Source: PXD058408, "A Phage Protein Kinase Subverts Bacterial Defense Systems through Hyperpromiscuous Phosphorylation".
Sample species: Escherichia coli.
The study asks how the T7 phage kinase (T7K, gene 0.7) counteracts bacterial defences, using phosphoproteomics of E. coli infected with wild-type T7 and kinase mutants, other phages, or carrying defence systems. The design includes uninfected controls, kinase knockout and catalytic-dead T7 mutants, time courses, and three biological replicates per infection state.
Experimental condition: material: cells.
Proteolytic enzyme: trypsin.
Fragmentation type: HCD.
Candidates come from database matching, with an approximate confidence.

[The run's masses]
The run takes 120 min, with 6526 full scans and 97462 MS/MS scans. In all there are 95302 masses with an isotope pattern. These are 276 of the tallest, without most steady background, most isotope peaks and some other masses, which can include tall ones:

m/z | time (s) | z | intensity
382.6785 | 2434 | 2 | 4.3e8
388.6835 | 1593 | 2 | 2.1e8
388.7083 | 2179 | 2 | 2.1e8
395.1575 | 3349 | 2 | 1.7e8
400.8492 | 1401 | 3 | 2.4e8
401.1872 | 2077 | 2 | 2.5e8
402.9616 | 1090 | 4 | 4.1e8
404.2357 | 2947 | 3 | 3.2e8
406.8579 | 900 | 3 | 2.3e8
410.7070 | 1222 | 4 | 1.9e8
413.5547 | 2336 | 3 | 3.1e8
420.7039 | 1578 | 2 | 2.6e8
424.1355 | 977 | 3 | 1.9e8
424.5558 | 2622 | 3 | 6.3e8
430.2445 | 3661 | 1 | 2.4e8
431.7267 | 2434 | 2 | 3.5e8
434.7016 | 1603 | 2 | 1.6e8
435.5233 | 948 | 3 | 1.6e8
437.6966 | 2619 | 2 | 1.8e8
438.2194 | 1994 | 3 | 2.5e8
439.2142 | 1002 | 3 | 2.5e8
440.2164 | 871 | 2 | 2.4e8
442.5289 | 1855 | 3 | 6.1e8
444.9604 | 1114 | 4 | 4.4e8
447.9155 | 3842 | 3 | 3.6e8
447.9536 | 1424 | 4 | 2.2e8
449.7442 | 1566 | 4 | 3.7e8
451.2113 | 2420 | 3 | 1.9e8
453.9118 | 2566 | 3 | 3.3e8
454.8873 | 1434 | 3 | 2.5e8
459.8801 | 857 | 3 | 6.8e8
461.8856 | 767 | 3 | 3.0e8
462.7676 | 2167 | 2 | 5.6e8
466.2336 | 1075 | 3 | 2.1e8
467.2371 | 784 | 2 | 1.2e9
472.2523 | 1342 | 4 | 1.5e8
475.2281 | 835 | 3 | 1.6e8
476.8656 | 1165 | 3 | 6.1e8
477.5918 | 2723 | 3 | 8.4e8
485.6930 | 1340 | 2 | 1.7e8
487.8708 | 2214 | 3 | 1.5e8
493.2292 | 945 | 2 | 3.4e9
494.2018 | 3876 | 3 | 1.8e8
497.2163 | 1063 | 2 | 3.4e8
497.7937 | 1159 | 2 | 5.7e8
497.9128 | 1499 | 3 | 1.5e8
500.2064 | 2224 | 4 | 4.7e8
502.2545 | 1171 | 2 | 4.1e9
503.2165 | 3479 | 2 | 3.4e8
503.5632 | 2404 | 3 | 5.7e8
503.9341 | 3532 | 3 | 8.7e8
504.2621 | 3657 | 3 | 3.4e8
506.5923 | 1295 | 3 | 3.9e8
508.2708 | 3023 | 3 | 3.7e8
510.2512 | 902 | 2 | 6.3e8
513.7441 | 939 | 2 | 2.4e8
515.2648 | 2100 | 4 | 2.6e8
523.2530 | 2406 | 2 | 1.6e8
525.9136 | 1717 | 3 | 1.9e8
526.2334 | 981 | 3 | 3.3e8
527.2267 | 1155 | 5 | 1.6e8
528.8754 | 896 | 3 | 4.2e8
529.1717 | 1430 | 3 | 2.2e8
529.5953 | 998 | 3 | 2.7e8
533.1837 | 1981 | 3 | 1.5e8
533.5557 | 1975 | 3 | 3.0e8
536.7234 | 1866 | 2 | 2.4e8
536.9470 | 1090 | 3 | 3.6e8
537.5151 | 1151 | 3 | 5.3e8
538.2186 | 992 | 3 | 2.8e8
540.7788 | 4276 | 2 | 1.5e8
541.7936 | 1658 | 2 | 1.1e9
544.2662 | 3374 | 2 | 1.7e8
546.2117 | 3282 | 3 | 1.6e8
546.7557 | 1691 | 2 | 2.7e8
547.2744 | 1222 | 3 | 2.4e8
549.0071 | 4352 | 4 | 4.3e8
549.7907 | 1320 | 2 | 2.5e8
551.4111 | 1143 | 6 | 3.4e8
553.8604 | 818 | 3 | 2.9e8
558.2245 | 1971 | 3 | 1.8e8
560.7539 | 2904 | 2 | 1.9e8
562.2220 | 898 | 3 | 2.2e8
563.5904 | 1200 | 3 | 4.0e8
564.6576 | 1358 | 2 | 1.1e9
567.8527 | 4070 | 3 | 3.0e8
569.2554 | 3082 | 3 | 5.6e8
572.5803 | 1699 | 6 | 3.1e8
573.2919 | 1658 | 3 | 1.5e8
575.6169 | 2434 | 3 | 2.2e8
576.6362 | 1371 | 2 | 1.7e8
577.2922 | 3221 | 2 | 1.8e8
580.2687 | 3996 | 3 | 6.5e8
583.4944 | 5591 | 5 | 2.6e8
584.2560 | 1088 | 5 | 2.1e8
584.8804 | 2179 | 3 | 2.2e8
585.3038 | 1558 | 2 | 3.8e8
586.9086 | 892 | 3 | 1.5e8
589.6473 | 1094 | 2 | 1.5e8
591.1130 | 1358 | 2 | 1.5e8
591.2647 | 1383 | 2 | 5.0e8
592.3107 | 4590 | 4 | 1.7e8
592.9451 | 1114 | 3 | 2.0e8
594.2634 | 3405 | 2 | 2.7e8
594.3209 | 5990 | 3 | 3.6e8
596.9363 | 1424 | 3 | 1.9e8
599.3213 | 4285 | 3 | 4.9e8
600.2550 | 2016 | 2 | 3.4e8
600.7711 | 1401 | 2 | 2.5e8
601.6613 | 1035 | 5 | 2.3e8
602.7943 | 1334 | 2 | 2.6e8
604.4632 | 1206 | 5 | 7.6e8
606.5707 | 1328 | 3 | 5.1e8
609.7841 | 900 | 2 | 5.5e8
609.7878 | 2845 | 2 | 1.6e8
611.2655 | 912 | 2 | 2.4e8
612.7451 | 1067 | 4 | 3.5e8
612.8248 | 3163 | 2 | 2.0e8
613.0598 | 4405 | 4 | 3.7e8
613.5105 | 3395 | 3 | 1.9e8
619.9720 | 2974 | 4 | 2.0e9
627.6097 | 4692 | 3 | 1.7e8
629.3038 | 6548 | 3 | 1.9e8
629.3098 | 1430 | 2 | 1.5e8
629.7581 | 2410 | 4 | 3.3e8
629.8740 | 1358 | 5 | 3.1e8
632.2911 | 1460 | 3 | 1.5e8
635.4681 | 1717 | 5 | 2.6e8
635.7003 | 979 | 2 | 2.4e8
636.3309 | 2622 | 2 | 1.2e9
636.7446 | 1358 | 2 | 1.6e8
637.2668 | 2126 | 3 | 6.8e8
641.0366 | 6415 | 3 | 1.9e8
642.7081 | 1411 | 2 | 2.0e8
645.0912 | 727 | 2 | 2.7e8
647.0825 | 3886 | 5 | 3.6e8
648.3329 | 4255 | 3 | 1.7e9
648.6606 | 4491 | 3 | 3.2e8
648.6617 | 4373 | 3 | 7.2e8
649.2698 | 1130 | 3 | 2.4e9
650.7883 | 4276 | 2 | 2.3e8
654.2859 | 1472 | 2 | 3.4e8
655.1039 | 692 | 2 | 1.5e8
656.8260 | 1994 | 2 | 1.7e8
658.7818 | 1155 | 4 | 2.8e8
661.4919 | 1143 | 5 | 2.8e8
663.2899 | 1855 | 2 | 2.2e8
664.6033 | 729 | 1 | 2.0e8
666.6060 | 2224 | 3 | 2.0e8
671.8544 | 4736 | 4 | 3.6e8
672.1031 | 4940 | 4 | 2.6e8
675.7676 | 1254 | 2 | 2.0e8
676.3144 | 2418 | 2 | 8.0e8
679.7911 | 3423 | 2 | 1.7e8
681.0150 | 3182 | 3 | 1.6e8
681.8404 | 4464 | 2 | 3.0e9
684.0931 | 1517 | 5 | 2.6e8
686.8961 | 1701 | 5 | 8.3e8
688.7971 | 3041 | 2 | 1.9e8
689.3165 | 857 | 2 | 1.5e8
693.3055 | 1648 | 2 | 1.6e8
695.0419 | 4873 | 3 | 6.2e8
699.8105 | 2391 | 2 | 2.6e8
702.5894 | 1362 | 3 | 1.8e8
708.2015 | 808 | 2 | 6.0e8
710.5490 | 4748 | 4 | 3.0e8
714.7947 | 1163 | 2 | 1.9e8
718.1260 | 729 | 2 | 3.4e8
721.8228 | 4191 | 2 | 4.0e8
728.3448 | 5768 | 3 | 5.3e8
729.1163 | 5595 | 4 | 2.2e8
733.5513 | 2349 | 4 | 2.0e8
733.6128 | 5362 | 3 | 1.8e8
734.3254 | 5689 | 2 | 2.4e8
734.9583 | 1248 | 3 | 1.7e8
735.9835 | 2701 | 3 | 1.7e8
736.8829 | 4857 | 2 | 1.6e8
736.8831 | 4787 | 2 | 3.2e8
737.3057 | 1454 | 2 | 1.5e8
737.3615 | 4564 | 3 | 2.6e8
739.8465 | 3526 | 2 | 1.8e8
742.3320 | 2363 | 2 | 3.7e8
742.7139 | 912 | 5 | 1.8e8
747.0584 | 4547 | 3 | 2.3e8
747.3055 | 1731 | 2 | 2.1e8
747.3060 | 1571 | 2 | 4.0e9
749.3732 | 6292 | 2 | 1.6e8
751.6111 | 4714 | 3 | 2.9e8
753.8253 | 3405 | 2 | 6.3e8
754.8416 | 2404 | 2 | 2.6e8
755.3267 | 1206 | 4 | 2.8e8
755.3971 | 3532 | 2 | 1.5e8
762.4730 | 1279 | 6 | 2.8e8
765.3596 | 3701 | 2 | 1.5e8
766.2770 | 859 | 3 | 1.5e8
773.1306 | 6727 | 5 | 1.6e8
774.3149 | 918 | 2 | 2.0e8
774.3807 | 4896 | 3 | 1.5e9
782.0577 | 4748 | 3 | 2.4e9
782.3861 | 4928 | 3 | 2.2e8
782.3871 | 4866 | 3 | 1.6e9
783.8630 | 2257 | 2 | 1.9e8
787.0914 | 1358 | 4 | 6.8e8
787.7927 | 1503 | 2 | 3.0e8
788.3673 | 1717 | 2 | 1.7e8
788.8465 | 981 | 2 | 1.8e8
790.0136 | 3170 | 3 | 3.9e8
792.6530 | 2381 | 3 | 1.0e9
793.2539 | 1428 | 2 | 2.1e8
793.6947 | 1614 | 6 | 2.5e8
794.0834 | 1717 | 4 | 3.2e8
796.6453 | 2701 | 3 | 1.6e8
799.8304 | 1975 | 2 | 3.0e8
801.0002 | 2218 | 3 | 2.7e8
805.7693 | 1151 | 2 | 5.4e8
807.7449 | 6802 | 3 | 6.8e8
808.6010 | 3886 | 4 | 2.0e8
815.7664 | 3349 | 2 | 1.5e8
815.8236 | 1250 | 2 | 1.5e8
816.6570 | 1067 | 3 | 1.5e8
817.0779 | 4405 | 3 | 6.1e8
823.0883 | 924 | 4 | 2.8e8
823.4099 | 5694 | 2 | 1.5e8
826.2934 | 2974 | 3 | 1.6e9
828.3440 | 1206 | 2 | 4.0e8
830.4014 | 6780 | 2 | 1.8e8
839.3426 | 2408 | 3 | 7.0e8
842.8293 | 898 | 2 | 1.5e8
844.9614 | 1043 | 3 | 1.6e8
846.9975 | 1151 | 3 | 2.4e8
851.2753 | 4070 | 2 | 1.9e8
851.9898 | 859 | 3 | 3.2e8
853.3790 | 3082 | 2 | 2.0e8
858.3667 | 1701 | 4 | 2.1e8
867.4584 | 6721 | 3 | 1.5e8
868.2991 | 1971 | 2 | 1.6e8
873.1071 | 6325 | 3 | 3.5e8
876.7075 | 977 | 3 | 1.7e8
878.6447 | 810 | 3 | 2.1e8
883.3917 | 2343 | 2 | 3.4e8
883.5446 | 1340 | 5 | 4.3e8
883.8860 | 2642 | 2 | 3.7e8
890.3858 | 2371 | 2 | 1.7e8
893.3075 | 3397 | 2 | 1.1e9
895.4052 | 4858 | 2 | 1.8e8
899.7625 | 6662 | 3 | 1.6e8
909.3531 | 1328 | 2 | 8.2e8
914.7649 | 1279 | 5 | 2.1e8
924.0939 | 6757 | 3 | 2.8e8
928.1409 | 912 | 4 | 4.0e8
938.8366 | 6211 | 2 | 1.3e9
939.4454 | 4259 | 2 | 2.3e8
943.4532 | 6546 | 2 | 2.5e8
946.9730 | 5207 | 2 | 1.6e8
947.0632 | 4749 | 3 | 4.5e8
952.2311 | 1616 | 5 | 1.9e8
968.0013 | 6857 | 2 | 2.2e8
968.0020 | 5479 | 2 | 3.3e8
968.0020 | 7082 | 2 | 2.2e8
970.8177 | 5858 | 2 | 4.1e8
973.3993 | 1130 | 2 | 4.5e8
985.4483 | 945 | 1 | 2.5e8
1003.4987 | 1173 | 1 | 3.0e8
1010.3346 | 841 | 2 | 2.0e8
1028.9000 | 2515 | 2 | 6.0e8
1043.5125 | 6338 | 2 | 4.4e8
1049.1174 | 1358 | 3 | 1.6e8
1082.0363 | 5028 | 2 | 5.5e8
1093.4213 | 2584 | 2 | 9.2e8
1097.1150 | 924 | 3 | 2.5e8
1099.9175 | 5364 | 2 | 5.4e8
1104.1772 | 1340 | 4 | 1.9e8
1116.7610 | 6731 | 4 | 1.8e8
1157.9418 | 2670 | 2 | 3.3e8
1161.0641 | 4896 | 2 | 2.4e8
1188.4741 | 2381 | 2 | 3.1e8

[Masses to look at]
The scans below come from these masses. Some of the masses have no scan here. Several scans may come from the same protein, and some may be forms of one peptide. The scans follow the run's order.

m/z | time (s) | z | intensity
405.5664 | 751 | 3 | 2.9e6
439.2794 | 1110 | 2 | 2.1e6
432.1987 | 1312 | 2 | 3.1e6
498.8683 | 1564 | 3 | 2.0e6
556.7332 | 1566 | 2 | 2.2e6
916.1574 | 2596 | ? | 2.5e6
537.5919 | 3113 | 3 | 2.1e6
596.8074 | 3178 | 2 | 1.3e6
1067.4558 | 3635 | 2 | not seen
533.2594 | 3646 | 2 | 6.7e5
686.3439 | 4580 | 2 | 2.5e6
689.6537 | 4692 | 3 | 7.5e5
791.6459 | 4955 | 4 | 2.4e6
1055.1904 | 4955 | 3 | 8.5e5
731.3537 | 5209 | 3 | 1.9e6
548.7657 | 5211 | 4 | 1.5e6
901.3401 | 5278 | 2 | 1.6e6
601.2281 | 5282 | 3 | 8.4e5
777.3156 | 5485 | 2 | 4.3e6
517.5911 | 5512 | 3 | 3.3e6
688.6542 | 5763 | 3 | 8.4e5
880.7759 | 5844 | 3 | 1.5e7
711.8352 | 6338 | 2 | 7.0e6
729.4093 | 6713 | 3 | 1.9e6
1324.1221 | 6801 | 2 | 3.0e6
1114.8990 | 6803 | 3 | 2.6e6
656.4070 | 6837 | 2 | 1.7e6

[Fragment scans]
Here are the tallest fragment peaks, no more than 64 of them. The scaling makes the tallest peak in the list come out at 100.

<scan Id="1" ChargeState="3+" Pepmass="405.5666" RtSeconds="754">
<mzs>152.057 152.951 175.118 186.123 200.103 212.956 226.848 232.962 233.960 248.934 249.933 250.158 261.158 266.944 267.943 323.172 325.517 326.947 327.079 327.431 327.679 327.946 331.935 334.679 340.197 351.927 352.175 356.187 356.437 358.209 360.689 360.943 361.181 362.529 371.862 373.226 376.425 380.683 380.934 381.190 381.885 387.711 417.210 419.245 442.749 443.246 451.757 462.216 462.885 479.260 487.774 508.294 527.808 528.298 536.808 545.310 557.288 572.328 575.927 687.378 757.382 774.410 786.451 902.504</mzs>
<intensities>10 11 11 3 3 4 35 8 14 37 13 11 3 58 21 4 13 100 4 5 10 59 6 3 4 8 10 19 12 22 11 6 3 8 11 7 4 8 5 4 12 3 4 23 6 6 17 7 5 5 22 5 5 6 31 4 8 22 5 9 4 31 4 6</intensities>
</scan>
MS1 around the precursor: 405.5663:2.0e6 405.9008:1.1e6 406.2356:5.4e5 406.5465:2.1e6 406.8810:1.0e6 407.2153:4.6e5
Call: AAGIKSGSGKPNK
Assignment confidence: near certain
Competing matches: n/a
Marked peaks: 200.103 [b3]; 261.158 [y2]; 327.679 [b8-H2O^2+]; 340.197 [y3-H2O]; 358.209 [y3]; 381.885 [y12^3+]; 387.711 [y8^2+]; 442.749 [y9-H2O^2+]; 443.246 [y9-NH3^2+]; 451.757 [y9^2+]; 508.294 [y10^2+]; 527.808 [y11-H2O^2+]; 528.298 [y11-NH3^2+]; 536.808 [y11^2+]; 572.328 [y12^2+]; 687.378 [y7]; 757.382 [y8-NH3]; 774.410 [y8]; 902.504 [y9]

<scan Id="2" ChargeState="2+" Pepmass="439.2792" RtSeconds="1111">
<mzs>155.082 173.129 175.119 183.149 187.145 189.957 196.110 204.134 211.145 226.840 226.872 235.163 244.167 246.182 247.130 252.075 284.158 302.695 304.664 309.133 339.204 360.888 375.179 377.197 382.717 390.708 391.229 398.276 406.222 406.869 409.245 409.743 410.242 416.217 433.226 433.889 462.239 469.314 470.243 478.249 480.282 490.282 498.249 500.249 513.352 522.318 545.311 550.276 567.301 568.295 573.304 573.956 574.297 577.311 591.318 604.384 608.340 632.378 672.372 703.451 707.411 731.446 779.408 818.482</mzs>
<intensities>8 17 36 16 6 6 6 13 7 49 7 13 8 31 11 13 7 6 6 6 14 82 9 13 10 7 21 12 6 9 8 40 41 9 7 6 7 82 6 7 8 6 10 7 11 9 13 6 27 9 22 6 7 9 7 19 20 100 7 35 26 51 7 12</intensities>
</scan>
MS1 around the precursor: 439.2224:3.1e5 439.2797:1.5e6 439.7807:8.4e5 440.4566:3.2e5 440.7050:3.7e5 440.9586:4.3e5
Call: K[+42.0470]VQAYVK
Assignment confidence: very likely
Competing matches: n/a
Marked peaks: 235.163 [b4^2+]; 246.182 [y2]; 398.276 [b3]; 409.245 [y3]; 469.314 [b4]; 480.282 [y4]; 591.318 [y5-NH3]; 604.384 [a5]; 608.340 [y5]; 632.378 [b5]; 703.451 [a6]; 707.411 [y6]; 731.446 [b6]

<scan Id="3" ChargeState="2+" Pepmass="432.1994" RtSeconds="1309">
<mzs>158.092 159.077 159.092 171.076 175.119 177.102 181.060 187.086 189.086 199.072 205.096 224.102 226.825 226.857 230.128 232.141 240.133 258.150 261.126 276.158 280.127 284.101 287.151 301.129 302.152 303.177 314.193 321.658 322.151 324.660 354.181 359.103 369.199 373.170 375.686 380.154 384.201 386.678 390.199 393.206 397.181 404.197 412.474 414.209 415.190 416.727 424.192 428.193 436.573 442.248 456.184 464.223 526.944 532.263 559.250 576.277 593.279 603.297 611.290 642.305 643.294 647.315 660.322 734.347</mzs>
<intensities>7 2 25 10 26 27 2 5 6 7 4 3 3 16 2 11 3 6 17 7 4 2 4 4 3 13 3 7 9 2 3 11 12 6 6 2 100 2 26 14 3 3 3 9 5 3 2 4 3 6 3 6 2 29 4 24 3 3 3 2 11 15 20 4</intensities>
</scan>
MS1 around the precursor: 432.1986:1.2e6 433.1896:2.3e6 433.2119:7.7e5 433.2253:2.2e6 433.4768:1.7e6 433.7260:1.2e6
Call: ESAWNEK
Assignment confidence: near certain
Competing matches: n/a
Marked peaks: 159.092 [imm. W]; 189.086 [a2]; 199.072 [b2-H2O]; 276.158 [y2]; 280.127 [y4-NH3^2+]; 373.170 [y3-NH3]; 390.199 [y3]; 456.184 [b4-H2O]; 559.250 [y4-NH3]; 576.277 [y4]; 647.315 [y5]; 734.347 [y6]

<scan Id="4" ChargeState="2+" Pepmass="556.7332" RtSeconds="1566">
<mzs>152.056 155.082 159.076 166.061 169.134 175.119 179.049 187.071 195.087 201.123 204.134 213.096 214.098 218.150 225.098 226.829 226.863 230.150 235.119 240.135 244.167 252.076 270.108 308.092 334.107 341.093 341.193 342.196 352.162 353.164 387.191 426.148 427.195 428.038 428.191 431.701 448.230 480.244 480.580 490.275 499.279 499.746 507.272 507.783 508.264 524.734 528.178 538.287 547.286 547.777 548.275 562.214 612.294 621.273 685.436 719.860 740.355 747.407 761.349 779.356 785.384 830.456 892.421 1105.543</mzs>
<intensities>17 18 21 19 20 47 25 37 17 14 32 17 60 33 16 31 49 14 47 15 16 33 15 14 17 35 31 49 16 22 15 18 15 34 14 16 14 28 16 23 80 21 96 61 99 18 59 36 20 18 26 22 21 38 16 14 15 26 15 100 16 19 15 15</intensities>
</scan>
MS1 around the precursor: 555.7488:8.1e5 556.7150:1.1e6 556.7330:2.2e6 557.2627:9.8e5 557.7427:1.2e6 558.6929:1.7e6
Call: GEM[+15.9949]PSDFDAK
Assignment confidence: very likely
Competing matches: n/a
Marked peaks: 159.076 [a2]; 187.071 [b2]; 201.123 [y2-NH3]; 218.150 [y2]; 270.108 [b3-CH4SO]; 334.107 [b3]; 480.244 [y4]; 524.734 [parent-CH4SO^2+]; 761.349 [y7-H2O]; 779.356 [y7]

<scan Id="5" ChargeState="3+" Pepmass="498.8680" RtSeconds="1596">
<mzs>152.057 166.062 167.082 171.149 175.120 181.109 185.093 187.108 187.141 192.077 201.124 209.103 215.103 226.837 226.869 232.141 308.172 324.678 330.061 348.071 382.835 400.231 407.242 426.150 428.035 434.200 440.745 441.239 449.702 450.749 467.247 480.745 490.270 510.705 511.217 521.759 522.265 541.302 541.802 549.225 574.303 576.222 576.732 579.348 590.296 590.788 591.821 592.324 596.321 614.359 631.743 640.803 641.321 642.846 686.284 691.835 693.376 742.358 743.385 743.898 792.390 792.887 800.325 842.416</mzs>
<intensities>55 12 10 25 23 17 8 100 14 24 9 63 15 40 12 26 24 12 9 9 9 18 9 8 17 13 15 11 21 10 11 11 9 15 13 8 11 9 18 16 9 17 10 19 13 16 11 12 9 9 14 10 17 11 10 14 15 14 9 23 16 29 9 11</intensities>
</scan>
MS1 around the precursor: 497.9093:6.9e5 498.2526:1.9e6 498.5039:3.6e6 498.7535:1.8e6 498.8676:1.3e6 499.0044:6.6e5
Call: DVEMGYNHDSN[+0.9840]GR
Assignment confidence: near certain
Competing matches: n/a
Marked peaks: 175.120 [y1]; 187.108 [a2]; 215.103 [b2]; 232.141 [y2]; 434.200 [y4]; 510.705 [y9^2+]; 549.225 [y5]; 576.222 [y10^2+]; 631.743 [y11-H2O^2+]; 686.284 [y6]; 800.325 [y7]

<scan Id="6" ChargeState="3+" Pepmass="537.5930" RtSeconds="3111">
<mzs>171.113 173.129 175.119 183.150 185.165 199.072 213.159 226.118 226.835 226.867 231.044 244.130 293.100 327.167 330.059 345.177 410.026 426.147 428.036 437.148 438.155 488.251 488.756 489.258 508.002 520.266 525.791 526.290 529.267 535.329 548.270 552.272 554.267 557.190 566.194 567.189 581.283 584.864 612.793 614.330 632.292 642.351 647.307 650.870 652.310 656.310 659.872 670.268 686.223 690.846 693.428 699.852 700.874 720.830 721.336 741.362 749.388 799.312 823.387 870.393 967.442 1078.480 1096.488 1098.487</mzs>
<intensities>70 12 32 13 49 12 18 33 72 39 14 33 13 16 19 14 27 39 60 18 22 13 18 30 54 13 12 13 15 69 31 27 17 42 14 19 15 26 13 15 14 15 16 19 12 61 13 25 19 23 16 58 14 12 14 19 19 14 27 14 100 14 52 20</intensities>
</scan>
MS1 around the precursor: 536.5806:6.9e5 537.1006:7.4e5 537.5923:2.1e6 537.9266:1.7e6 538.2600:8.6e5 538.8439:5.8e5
Call: AVTDKPSLLMC[+305.0682]K
Assignment confidence: long shot
Competing matches: n/a
Marked peaks: 171.113 [b2]; 612.793 [y8^2+]; 686.223 [y3]; 720.830 [y10^2+]; 721.336 [y10^2+ isotope]; 799.312 [y4]; 1078.480 [y7-H2O]; 1096.488 [y7]

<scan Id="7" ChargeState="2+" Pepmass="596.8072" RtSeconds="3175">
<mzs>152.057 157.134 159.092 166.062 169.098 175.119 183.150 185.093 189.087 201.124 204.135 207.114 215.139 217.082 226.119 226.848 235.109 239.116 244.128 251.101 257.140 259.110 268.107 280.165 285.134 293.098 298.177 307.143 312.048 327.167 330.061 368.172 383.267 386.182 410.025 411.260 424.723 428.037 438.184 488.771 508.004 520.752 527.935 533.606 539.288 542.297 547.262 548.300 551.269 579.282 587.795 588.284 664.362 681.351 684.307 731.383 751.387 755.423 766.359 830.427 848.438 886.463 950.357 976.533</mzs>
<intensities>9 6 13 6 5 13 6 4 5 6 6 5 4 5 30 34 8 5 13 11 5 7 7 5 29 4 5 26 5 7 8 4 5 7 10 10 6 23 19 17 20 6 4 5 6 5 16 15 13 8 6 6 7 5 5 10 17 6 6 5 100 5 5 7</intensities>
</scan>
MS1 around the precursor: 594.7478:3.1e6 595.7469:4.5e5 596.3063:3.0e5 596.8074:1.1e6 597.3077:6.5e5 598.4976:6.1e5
Call: TDKPSLLMC[+57.0215]K
Assignment confidence: near certain
Competing matches: n/a
Marked peaks: 189.087 [a2]; 217.082 [b2]; 280.165 [internal-PSL-H2O]; 298.177 [internal-PSL]; 307.143 [y2]; 327.167 [b3-H2O]; 411.260 [internal-PSLL]; 424.723 [y7^2+]; 438.184 [y3]; 488.771 [y8^2+]; 551.269 [y4]; 751.387 [y6]; 755.423 [b7]; 830.427 [y7-H2O]; 848.438 [y7]; 886.463 [b8]; 976.533 [y8]

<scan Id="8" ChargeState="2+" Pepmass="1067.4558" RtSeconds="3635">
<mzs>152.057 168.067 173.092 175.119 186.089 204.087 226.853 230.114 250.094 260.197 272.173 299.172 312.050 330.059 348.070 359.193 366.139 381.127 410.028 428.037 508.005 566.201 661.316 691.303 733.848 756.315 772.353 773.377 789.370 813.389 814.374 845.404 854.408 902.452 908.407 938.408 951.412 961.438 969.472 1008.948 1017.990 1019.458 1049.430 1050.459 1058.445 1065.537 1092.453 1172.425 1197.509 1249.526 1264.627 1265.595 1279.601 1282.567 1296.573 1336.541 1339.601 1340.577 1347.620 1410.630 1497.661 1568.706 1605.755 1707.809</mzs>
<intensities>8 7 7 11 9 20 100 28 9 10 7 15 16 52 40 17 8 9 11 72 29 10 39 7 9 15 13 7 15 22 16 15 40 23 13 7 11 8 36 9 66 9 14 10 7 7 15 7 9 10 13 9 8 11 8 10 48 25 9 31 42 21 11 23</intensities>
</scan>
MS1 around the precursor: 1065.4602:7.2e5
Call: GQGC[+57.0215]YASAGGC[+57.0215]YLQGNDDLK
Assignment confidence: near certain
Competing matches: n/a
Marked peaks: 186.089 [b2]; 230.114 [internal-ASA]; 260.197 [y2]; 299.172 [internal-LQG]; 566.201 [b5]; 661.316 [y6]; 772.353 [y7-NH3]; 789.370 [y7]; 902.452 [y8]; 1058.445 [parent-H2O^2+]; 1065.537 [y9]; 1282.567 [y11]; 1339.601 [y12]; 1410.630 [y13]; 1497.661 [y14]; 1568.706 [y15]

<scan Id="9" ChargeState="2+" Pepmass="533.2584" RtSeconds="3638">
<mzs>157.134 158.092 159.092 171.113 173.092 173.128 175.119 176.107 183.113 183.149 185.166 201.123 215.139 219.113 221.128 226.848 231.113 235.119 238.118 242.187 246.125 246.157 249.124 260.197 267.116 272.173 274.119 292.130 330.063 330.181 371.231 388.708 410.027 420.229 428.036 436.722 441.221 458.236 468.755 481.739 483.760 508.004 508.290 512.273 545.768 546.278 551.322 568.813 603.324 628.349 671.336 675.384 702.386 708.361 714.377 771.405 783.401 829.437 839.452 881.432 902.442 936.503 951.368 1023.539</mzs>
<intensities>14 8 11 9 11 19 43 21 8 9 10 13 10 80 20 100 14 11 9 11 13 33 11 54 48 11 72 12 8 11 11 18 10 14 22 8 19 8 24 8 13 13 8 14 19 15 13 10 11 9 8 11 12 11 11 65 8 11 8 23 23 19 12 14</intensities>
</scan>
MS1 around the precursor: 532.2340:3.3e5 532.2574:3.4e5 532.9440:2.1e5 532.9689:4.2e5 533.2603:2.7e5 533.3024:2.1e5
Call: YMGYYQLK
Assignment confidence: near certain
Competing matches: n/a
Marked peaks: 242.187 [y2-H2O]; 260.197 [y2]; 267.116 [a2]; 371.231 [y3-NH3]; 551.322 [y4]; 714.377 [y5]; 771.405 [y6]; 902.442 [y7]

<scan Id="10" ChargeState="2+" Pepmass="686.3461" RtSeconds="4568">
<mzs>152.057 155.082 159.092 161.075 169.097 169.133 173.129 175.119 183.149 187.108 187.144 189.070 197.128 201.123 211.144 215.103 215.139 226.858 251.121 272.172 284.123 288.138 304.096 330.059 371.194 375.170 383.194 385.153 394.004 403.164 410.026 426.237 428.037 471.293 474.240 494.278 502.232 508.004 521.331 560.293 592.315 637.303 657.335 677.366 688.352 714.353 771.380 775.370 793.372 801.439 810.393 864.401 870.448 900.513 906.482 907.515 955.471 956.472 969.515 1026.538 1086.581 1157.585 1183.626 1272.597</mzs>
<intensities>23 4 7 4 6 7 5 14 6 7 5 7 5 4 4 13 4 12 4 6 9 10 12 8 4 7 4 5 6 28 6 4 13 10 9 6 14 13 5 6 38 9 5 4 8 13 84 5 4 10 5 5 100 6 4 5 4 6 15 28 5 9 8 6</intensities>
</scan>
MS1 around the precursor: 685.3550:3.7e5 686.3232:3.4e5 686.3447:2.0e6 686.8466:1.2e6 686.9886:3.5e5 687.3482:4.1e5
Call: VDMGVVGGYGYVR
Assignment confidence: very likely
Competing matches: n/a
Marked peaks: 161.075 [internal-MG-CO]; 175.119 [y1]; 187.108 [a2]; 189.070 [internal-MG]; 215.103 [b2]; 288.138 [internal-MGV]; 304.096 [internal-DMG]; 375.170 [a4]; 385.153 [b4-H2O]; 403.164 [b4]; 474.240 [a5]; 502.232 [b5]; 657.335 [y5]; 714.353 [y6]; 771.380 [y7]; 870.448 [y8]; 969.515 [y9]; 1026.538 [y10]; 1157.585 [y11]; 1272.597 [y12]

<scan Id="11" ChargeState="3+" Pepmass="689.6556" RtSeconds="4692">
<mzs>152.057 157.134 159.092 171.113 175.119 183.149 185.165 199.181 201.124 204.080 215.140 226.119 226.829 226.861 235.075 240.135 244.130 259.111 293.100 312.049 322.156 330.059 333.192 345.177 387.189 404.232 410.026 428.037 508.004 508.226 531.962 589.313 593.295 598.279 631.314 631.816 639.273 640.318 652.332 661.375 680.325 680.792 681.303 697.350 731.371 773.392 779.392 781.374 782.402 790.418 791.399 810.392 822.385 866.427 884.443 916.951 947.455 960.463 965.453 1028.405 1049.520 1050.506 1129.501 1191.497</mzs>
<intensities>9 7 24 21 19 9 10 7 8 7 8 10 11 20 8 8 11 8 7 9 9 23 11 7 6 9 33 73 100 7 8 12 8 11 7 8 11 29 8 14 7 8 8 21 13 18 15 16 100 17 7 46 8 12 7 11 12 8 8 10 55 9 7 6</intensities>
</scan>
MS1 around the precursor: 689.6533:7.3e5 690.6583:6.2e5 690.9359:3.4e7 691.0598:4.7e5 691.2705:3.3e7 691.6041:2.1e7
Call: M[+15.9949]STWRPC[+57.0215]DQVESAVAWK
Assignment confidence: likely
Competing matches: n/a
Marked peaks: 159.092 [imm. W]; 235.075 [b2]; 333.192 [y2]; 387.189 [y7-NH3^2+]; 404.232 [y3]; 639.273 [b10^2+]; 661.375 [y6]; 773.392 [y13^2+]; 790.418 [y7]; 866.427 [y14^2+]; 916.951 [y15^2+]; 960.463 [y16^2+]

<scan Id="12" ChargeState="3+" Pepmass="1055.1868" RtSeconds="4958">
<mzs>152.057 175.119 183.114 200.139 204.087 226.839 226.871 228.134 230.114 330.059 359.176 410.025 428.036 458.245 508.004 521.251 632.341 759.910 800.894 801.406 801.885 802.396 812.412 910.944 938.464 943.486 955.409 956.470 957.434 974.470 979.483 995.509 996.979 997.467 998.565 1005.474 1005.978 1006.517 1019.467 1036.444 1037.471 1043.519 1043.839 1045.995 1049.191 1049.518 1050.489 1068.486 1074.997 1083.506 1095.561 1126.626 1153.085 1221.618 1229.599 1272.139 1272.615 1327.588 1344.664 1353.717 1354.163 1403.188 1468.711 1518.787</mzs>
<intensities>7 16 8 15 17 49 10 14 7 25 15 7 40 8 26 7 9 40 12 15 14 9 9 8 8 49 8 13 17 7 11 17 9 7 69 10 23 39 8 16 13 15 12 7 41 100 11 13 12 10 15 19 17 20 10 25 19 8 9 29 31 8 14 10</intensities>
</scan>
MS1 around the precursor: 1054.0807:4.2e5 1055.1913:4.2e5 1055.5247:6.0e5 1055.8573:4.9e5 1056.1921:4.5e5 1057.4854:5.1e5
Call: QVMVYTHDSIGLGEDGPTHQPVEQVASLR
Assignment confidence: near certain
Competing matches: n/a
Marked peaks: 175.119 [y1]; 200.139 [a2]; 228.134 [b2]; 359.176 [b3]; 458.245 [b4]; 632.341 [y11^2+]; 759.910 [y14^2+]; 979.483 [y27^3+]; 995.509 [y19^2+]; 998.565 [y9]; 1019.467 [b19^2+]; 1043.519 [y20-NH3^2+]; 1049.191 [parent-H2O^3+]; 1049.518 [parent-NH3^3+]; 1074.997 [b20-NH3^2+]; 1083.506 [b20^2+]; 1095.561 [y21^2+]; 1126.626 [y10]; 1153.085 [y22^2+]; 1221.618 [y23^2+]; 1272.139 [y24^2+]; 1344.664 [b12]; 1403.188 [y26^2+]; 1468.711 [y27^2+]; 1518.787 [y14]

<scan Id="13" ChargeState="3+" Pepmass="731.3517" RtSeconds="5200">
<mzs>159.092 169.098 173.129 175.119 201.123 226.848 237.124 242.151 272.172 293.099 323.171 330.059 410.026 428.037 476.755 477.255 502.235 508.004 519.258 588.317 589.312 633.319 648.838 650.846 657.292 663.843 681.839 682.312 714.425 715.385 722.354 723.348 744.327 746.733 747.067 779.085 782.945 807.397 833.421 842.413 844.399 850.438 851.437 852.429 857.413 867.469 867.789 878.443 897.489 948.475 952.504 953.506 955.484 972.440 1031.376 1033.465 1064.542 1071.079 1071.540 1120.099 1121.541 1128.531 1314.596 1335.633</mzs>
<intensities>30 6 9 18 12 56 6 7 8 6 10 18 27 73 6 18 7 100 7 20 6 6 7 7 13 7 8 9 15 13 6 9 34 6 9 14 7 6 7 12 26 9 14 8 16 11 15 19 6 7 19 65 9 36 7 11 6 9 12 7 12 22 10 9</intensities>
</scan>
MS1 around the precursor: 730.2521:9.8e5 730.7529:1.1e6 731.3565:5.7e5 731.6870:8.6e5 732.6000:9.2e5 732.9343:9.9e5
Call: KFENPVYWGVDLSSEHER
Assignment confidence: near certain
Competing matches: n/a
Marked peaks: 159.092 [imm. W]; 175.119 [y1]; 502.235 [b4-NH3]; 519.258 [b4]; 657.292 [y5]; 715.385 [b6]; 744.327 [y6]; 857.413 [y7]; 878.443 [b7]; 972.440 [y8]; 1121.541 [b9]; 1128.531 [y10]; 1314.596 [y11]; 1335.633 [b11]

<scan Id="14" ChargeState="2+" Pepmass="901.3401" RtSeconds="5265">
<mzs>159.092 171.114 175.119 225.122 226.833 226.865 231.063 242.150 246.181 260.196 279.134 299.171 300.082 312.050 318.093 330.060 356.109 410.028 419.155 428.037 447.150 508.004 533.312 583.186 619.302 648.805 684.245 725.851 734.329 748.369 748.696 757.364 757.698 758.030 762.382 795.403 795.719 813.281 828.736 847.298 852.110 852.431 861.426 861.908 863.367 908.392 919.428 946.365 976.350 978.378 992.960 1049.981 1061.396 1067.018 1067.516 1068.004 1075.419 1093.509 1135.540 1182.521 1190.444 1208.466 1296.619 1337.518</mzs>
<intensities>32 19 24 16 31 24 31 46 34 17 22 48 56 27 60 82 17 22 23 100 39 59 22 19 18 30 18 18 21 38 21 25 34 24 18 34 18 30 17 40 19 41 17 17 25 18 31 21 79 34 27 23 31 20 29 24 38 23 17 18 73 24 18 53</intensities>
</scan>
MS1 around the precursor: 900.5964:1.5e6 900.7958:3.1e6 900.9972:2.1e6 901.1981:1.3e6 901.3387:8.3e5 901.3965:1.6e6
Call: DDSFFDVYTEC[+305.0682]R
Assignment confidence: very likely
Competing matches: n/a
Marked peaks: 175.119 [y1]; 231.063 [b2]; 300.082 [b3-H2O]; 318.093 [b3]; 447.150 [b4-H2O]; 813.281 [y4]; 976.350 [y5]; 1075.419 [y6]; 1190.444 [y7]; 1337.518 [y8]

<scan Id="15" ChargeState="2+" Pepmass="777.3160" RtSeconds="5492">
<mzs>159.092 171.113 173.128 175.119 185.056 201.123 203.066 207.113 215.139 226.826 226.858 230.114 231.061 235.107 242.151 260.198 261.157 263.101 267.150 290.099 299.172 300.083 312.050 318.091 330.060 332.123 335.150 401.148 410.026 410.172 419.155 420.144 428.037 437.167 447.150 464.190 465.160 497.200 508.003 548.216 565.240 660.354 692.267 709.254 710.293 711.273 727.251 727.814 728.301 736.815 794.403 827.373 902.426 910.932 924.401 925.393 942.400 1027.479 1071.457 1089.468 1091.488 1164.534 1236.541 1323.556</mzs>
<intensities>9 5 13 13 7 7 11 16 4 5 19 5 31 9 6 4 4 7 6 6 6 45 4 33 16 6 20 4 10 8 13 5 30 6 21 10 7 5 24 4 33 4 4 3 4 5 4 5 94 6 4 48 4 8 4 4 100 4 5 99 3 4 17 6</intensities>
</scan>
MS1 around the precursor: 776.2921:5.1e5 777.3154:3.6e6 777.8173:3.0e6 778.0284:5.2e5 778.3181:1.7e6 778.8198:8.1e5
Relative to scan 14, this peptide measures about 248.05 Da lighter. Shared peaks include scan 14's b2, b3 and y1. Moved by the same mass: scan 14's y4 to 565.240, y5 to 728.301, y6 to 827.373, y7 to 942.400, y8 to 1089.468.
Call: DDSFFDVYTEC[+57.0215]R
Assignment confidence: near certain
Competing matches: n/a
Marked peaks: 175.119 [y1]; 203.066 [a2]; 207.113 [internal-SF-CO]; 231.061 [b2]; 235.107 [internal-SF]; 263.101 [internal-FD]; 290.099 [a3]; 300.083 [b3-H2O]; 318.091 [b3]; 335.150 [y2]; 410.172 [internal-FFD]; 437.167 [a4]; 447.150 [b4-H2O]; 464.190 [y3]; 465.160 [b4]; 497.200 [internal-DSFF]; 548.216 [y4-NH3]; 565.240 [y4]; 709.254 [b6-H2O]; 710.293 [y5-H2O]; 711.273 [y5-NH3]; 727.251 [b6]; 728.301 [y5]; 827.373 [y6]; 942.400 [y7]; 1071.457 [y8-H2O]; 1089.468 [y8]; 1236.541 [y9]; 1323.556 [y10]

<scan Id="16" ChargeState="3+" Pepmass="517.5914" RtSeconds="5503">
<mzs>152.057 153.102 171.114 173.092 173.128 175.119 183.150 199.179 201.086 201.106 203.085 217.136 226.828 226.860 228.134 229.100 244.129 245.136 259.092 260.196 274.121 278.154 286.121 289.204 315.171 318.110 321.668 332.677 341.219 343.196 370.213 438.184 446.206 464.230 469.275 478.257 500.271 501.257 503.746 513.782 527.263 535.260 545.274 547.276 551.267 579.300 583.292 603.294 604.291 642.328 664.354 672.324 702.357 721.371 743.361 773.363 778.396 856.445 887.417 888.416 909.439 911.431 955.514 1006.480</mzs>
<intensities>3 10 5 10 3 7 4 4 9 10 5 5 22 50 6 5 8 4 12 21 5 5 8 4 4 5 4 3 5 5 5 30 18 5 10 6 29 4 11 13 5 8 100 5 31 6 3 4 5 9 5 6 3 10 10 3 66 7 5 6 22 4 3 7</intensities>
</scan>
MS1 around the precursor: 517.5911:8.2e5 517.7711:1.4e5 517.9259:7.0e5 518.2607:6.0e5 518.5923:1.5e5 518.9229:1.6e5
Call: KDAMVPMGGLLC[+57.0215]MK
Assignment confidence: near certain
Competing matches: n/a
Marked peaks: 171.114 [internal-GL]; 201.106 [internal-PM-CO]; 203.085 [internal-AM]; 228.134 [internal-GGL]; 229.100 [internal-PM]; 244.129 [b2]; 274.121 [internal-LC[+57.0215]]; 278.154 [y2]; 286.121 [internal-PMG]; 315.171 [b3]; 318.110 [internal-DAM]; 321.668 [b6^2+]; 332.677 [y5^2+]; 341.219 [internal-GGLL]; 438.184 [y3]; 446.206 [b4]; 503.746 [y9^2+]; 527.263 [b5-H2O]; 545.274 [b5]; 551.267 [y4]; 642.328 [b6]; 664.354 [y5]; 721.371 [y6]; 773.363 [b7]; 778.396 [y7]; 887.417 [b9]; 909.439 [y8]; 1006.480 [y9]

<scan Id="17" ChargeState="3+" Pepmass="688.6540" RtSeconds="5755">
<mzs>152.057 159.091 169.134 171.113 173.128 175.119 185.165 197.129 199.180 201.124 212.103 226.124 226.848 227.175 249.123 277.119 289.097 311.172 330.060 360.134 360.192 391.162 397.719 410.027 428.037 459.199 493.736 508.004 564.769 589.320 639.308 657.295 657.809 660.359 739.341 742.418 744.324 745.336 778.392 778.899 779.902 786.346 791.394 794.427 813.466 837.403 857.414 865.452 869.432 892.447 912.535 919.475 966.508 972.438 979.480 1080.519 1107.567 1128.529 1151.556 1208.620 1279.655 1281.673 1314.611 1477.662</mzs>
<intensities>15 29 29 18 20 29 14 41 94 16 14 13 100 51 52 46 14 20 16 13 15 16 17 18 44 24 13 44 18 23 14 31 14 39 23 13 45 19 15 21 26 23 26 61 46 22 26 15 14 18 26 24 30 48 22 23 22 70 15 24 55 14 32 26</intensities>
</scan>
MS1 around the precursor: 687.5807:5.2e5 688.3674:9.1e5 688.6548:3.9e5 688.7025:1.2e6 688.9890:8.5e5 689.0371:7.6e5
Relative to scan 13, this peptide measures about 128.09 Da lighter. Recurring here: scan 13's y1, y5, y6, y7, y8, y10 and y11. Moved by the same mass: scan 13's b4 to 391.162 (b3 here).
Call: FENPVYWGVDLSSEHER
Assignment confidence: near certain
Competing matches: n/a
Marked peaks: 159.091 [imm. W]; 175.119 [y1]; 249.123 [a2]; 277.119 [b2]; 311.172 [internal-NPV]; 360.192 [internal-PVY]; 391.162 [b3]; 564.769 [y10^2+]; 657.295 [y5]; 657.809 [y11^2+]; 739.341 [y12^2+]; 744.324 [y6]; 837.403 [y14^2+]; 857.414 [y7]; 972.438 [y8]; 1128.529 [y10]; 1314.611 [y11]; 1477.662 [y12]

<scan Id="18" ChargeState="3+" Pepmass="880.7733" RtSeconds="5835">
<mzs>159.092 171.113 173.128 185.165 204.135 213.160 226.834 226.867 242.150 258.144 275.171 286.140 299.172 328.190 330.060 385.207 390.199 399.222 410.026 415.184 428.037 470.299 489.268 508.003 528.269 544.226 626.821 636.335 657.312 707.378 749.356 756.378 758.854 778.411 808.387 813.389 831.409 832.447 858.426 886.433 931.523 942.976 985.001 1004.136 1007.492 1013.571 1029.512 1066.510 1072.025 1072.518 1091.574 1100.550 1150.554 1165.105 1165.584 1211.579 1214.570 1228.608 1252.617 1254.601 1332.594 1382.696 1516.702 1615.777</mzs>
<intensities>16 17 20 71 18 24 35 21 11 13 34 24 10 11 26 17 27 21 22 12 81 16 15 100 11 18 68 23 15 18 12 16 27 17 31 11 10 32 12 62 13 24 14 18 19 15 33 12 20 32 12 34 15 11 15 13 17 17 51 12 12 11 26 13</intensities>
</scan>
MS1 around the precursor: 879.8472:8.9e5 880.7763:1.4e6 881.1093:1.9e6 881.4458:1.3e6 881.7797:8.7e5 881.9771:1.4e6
Call: LVDGLEEIGVVC[+57.0215]QQAGGHAAFVDAGK
Assignment confidence: near certain
Competing matches: n/a
Marked peaks: 171.113 [internal-GL]; 185.165 [a2]; 204.135 [y2]; 213.160 [b2]; 258.144 [y3-NH3]; 275.171 [y3]; 286.140 [internal-DGL]; 328.190 [b3]; 385.207 [b4]; 390.199 [y4]; 399.222 [internal-EIGV]; 415.184 [internal-DGLE]; 489.268 [y5]; 636.335 [y6]; 707.378 [y7]; 756.378 [b7]; 758.854 [y15^2+]; 778.411 [y8]; 808.387 [y16^2+]; 886.433 [y18^2+]; 942.976 [y19^2+]; 1007.492 [y20^2+]; 1029.512 [y11]; 1072.025 [y21^2+]; 1072.518 [y21^2+ isotope]; 1100.550 [y12]; 1211.579 [y13-NH3]; 1214.570 [y24^2+]; 1228.608 [y13]; 1516.702 [y15]; 1615.777 [y16]

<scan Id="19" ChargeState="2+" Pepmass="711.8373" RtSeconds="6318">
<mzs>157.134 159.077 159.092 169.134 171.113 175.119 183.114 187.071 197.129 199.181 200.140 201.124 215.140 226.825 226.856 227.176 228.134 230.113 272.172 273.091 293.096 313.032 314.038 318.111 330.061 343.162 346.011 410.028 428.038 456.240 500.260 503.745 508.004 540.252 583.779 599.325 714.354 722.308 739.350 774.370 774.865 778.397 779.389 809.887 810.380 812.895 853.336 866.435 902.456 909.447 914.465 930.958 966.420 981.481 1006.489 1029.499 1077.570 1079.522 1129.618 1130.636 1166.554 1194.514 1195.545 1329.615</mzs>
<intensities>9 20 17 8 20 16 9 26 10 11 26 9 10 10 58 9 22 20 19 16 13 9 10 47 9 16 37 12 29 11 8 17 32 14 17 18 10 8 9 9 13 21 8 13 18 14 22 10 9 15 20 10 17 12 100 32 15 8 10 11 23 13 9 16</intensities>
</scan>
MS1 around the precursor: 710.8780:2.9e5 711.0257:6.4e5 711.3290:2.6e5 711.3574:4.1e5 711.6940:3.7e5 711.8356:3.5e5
Relative to scan 16, the neutral mass is about 128.09 Da lighter. Recurring here: scan 16's y7, y8, y9 and y9^2+. Moved by the same mass: that scan's b4 to 318.111 (b3 here).
Call: DAMVPMGGLLC[+57.0215]MK
Assignment confidence: very likely
Competing matches: n/a
Marked peaks: 159.077 [a2]; 187.071 [b2]; 228.134 [internal-GGL]; 318.111 [b3]; 503.745 [y9^2+]; 778.397 [y7]; 909.447 [y8]; 1006.489 [y9]

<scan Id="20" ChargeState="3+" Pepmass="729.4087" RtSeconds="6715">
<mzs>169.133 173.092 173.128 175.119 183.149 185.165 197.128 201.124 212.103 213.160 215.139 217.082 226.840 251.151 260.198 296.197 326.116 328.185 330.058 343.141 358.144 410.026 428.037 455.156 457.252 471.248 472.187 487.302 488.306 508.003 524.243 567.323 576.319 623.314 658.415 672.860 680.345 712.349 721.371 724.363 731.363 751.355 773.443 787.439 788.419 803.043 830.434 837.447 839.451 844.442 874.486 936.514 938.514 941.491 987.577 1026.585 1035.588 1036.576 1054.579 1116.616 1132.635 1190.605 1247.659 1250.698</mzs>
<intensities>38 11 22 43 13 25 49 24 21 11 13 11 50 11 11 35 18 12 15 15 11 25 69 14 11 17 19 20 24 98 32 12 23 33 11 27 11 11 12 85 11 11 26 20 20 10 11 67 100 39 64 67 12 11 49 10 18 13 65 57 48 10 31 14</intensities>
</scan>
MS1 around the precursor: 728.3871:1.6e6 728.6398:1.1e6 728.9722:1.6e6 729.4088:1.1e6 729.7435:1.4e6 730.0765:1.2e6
Call: TDSIEKGLPIPVVITVYADR
Assignment confidence: near certain
Competing matches: n/a
Marked peaks: 175.119 [y1]; 217.082 [b2]; 296.197 [internal-PVV]; 471.248 [b9^2+]; 524.243 [y4]; 576.319 [b11^2+]; 623.314 [y5]; 724.363 [y6]; 731.363 [b7]; 773.443 [b15-H2O^2+]; 837.447 [y7]; 844.442 [b8]; 936.514 [y8]; 941.491 [b9]; 1026.585 [a10]; 1035.588 [y9]; 1036.576 [b10-H2O]; 1054.579 [b10]; 1132.635 [y10]; 1250.698 [b12]
Probably co-isolated: NPMELTDVADLLK/2 at m/z 729.88, with 212.103 [b2]; 260.198 [y2]; 343.141 [b3]; 472.187 [b4]; 488.306 [y4]; 658.415 [y6]; 874.486 [y8]; 987.577 [y9]; 1116.616 [y10]; 1247.659 [y11]

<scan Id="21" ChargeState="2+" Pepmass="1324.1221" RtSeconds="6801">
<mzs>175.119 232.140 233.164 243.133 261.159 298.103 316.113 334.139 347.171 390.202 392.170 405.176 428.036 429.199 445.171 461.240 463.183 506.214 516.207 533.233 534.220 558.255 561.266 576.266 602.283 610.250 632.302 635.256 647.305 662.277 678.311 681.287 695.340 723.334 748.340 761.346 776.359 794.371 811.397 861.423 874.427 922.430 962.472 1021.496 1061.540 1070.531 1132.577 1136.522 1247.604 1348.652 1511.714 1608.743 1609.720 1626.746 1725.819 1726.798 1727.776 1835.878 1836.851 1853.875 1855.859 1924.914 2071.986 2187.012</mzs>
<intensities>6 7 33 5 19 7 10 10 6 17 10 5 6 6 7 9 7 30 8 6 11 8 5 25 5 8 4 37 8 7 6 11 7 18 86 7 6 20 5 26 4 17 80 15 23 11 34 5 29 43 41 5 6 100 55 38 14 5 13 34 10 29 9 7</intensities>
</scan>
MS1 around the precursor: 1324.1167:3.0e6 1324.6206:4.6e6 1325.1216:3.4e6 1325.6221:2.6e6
Call: FIEADFAQVDYTDAVTILENC[+57.0215]GR
Assignment confidence: near certain
Competing matches: n/a
Marked peaks: 175.119 [y1]; 232.140 [y2]; 233.164 [a2]; 243.133 [internal-IE]; 261.159 [b2]; 298.103 [internal-EAD-H2O]; 316.113 [internal-EAD]; 334.139 [internal-ADF]; 347.171 [internal-FAQ]; 390.202 [b3]; 392.170 [y3]; 405.176 [internal-ADFA]; 429.199 [internal-IEAD]; 461.240 [b4]; 463.183 [internal-EADF]; 506.214 [y4]; 558.255 [b5-H2O]; 576.266 [b5]; 635.256 [y5]; 695.340 [a6]; 723.334 [b6]; 748.340 [y6]; 776.359 [b7-H2O]; 794.371 [b7]; 861.423 [y7]; 922.430 [b8]; 962.472 [y8]; 1021.496 [b9]; 1061.540 [y9]; 1132.577 [y10]; 1136.522 [b10]; 1247.604 [y11]; 1348.652 [y12]; 1511.714 [y13]; 1608.743 [y14-H2O]; 1609.720 [y14-NH3]; 1626.746 [y14]; 1725.819 [y15]; 1836.851 [y16-NH3]; 1853.875 [y16]; 1924.914 [y17]; 2071.986 [y18]; 2187.012 [y19]

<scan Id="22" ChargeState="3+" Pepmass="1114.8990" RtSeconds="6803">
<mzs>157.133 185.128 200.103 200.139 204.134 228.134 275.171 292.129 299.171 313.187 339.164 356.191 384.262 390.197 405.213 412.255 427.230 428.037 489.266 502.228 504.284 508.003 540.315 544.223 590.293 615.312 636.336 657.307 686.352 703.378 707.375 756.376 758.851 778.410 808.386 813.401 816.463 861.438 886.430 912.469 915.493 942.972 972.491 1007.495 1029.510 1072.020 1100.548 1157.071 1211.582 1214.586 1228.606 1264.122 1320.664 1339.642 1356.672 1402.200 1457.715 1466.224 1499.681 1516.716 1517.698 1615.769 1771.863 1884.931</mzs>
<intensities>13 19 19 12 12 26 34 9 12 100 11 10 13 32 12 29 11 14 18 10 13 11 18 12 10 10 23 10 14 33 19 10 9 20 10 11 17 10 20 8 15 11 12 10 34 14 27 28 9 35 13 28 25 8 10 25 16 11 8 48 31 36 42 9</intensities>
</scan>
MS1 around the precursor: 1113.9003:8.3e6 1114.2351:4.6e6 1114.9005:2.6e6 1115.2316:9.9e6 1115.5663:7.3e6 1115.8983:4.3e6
Relative to scan 18, the neutral mass is about 702.38 Da heavier. The peaks in common include scan 18's y15^2+, y16, y16^2+, y18^2+, y19^2+, y20^2+, y21^2+ and y24^2+.
Call: IAQVQYLVDGLEEIGVVC[+57.0215]QQAGGHAAFVDAGK
Assignment confidence: near certain
Competing matches: n/a
Marked peaks: 157.133 [a2]; 185.128 [b2]; 200.103 [internal-AQ]; 200.139 [internal-QV-CO]; 204.134 [y2]; 228.134 [internal-QV]; 275.171 [y3]; 292.129 [internal-QY]; 299.171 [internal-AQV]; 313.187 [b3]; 356.191 [internal-QVQ]; 384.262 [a4]; 390.197 [y4]; 405.213 [internal-QYL]; 412.255 [b4]; 427.230 [internal-AQVQ]; 489.266 [y5]; 504.284 [internal-VQYL]; 540.315 [b5]; 636.336 [y6]; 686.352 [b6-NH3]; 703.378 [b6]; 707.375 [y7]; 758.851 [y15^2+]; 778.410 [y8]; 808.386 [y16^2+]; 816.463 [b7]; 886.430 [y18^2+]; 942.972 [y19^2+]; 972.491 [y10]; 1007.495 [y20^2+]; 1029.510 [y11]; 1072.020 [y21^2+]; 1100.548 [y12]; 1157.071 [y23^2+]; 1211.582 [y13-NH3]; 1214.586 [y24^2+]; 1228.606 [y13]; 1264.122 [y25^2+]; 1320.664 [y26^2+]; 1339.642 [y14-NH3]; 1356.672 [y14]; 1402.200 [y27^2+]; 1457.715 [y28-NH3^2+]; 1466.224 [y28^2+]; 1499.681 [y15-NH3]; 1615.769 [y16]; 1771.863 [y18]; 1884.931 [y19]

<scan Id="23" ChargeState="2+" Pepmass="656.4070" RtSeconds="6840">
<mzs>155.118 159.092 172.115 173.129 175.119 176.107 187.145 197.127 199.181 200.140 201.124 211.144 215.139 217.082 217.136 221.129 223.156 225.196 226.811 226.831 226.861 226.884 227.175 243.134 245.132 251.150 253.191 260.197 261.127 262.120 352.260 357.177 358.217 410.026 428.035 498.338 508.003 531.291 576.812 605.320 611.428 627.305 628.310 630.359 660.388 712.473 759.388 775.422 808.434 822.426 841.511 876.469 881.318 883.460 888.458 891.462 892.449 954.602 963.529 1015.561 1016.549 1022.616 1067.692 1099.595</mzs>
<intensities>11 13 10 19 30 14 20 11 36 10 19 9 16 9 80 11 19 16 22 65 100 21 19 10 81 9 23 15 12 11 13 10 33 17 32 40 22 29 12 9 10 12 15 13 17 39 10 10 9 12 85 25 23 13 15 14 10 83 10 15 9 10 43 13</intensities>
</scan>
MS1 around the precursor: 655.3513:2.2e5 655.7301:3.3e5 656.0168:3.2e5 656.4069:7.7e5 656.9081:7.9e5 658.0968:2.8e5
Call: MLIIETLPLLR
Assignment confidence: near certain
Competing matches: n/a
Marked peaks: 175.119 [y1]; 217.136 [a2]; 245.132 [b2]; 358.217 [b3]; 498.338 [y4]; 611.428 [y5]; 712.473 [y6]; 841.511 [y7]; 954.602 [y8]; 1067.692 [y9]

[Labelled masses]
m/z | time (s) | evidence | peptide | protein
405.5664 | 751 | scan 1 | AAGIKSGSGKPNK | rplK
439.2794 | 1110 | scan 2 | K[+42.0470]VQAYVK | rplK
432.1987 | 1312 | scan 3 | ESAWNEK | tktA
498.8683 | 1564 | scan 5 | DVEMGYNHDSN[+0.9840]GR | pldA
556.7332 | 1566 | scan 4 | GEM[+15.9949]PSDFDAK | tktA
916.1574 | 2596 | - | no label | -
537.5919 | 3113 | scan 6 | AVTDKPSLLMC[+305.0682]K (only a guess) | tktA, if the peptide is right
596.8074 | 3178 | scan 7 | TDKPSLLMC[+57.0215]K | tktA
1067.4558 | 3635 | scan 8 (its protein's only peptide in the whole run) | GQGC[+57.0215]YASAGGC[+57.0215]YLQGNDDLK | fepA (rests on one peptide)
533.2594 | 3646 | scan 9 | YMGYYQLK | pldA
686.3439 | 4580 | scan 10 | VDMGVVGGYGYVR | -
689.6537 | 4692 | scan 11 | M[+15.9949]STWRPC[+57.0215]DQVESAVAWK (uncertain) | tktA, if the peptide is right
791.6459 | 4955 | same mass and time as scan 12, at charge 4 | QVMVYTHDSIGLGEDGPTHQPVEQVASLR | tktA
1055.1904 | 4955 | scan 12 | QVMVYTHDSIGLGEDGPTHQPVEQVASLR | tktA
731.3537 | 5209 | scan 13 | KFENPVYWGVDLSSEHER | asnS
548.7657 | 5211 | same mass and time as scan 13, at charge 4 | KFENPVYWGVDLSSEHER | asnS
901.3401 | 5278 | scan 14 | DDSFFDVYTEC[+305.0682]R | tnaA
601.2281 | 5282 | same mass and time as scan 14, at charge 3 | DDSFFDVYTEC[+305.0682]R | tnaA
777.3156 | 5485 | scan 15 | DDSFFDVYTEC[+57.0215]R | tnaA
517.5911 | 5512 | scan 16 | KDAMVPMGGLLC[+57.0215]MK | tnaA
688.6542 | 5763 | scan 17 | FENPVYWGVDLSSEHER | asnS
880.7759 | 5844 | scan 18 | LVDGLEEIGVVC[+57.0215]QQAGGHAAFVDAGK | tnaA
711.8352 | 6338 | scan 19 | DAMVPMGGLLC[+57.0215]MK | tnaA
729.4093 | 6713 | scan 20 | TDSIEKGLPIPVVITVYADR | rplK
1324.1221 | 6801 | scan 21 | FIEADFAQVDYTDAVTILENC[+57.0215]GR | asnS
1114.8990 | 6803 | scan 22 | IAQVQYLVDGLEEIGVVC[+57.0215]QQAGGHAAFVDAGK | tnaA
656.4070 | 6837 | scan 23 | MLIIETLPLLR | panC

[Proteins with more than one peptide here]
- Scans 1, 2 and 20: 3 peptides of Large ribosomal subunit protein uL11 (rplK, P0A7J9). These scans cover residues 4-10, 46-65 and 83-95 of its 142 residues.
- Scans 3, 4, 7 and 12: 4 peptides of Transketolase 1 (tktA, P27302). These scans cover residues 235-244, 304-310, 331-340 and 455-483 of its 663 residues. Scans 6 and 11 may belong here too.
- Scans 5 and 9: 2 peptides of Phospholipase A1 (pldA, P0A922). These scans cover residues 155-167 and 211-218 of its 289 residues.
- Scans 13, 17 and 21: 3 peptides of Asparagine--tRNA ligase (asnS, P0A8M0). These scans cover residues 303-343 of its 466 residues.
- Scans 14, 15, 16, 18, 19 and 22: 5 peptides of Tryptophanase (tnaA, Q8XB34). These scans cover residues 270-295 and 335-366 of its 471 residues.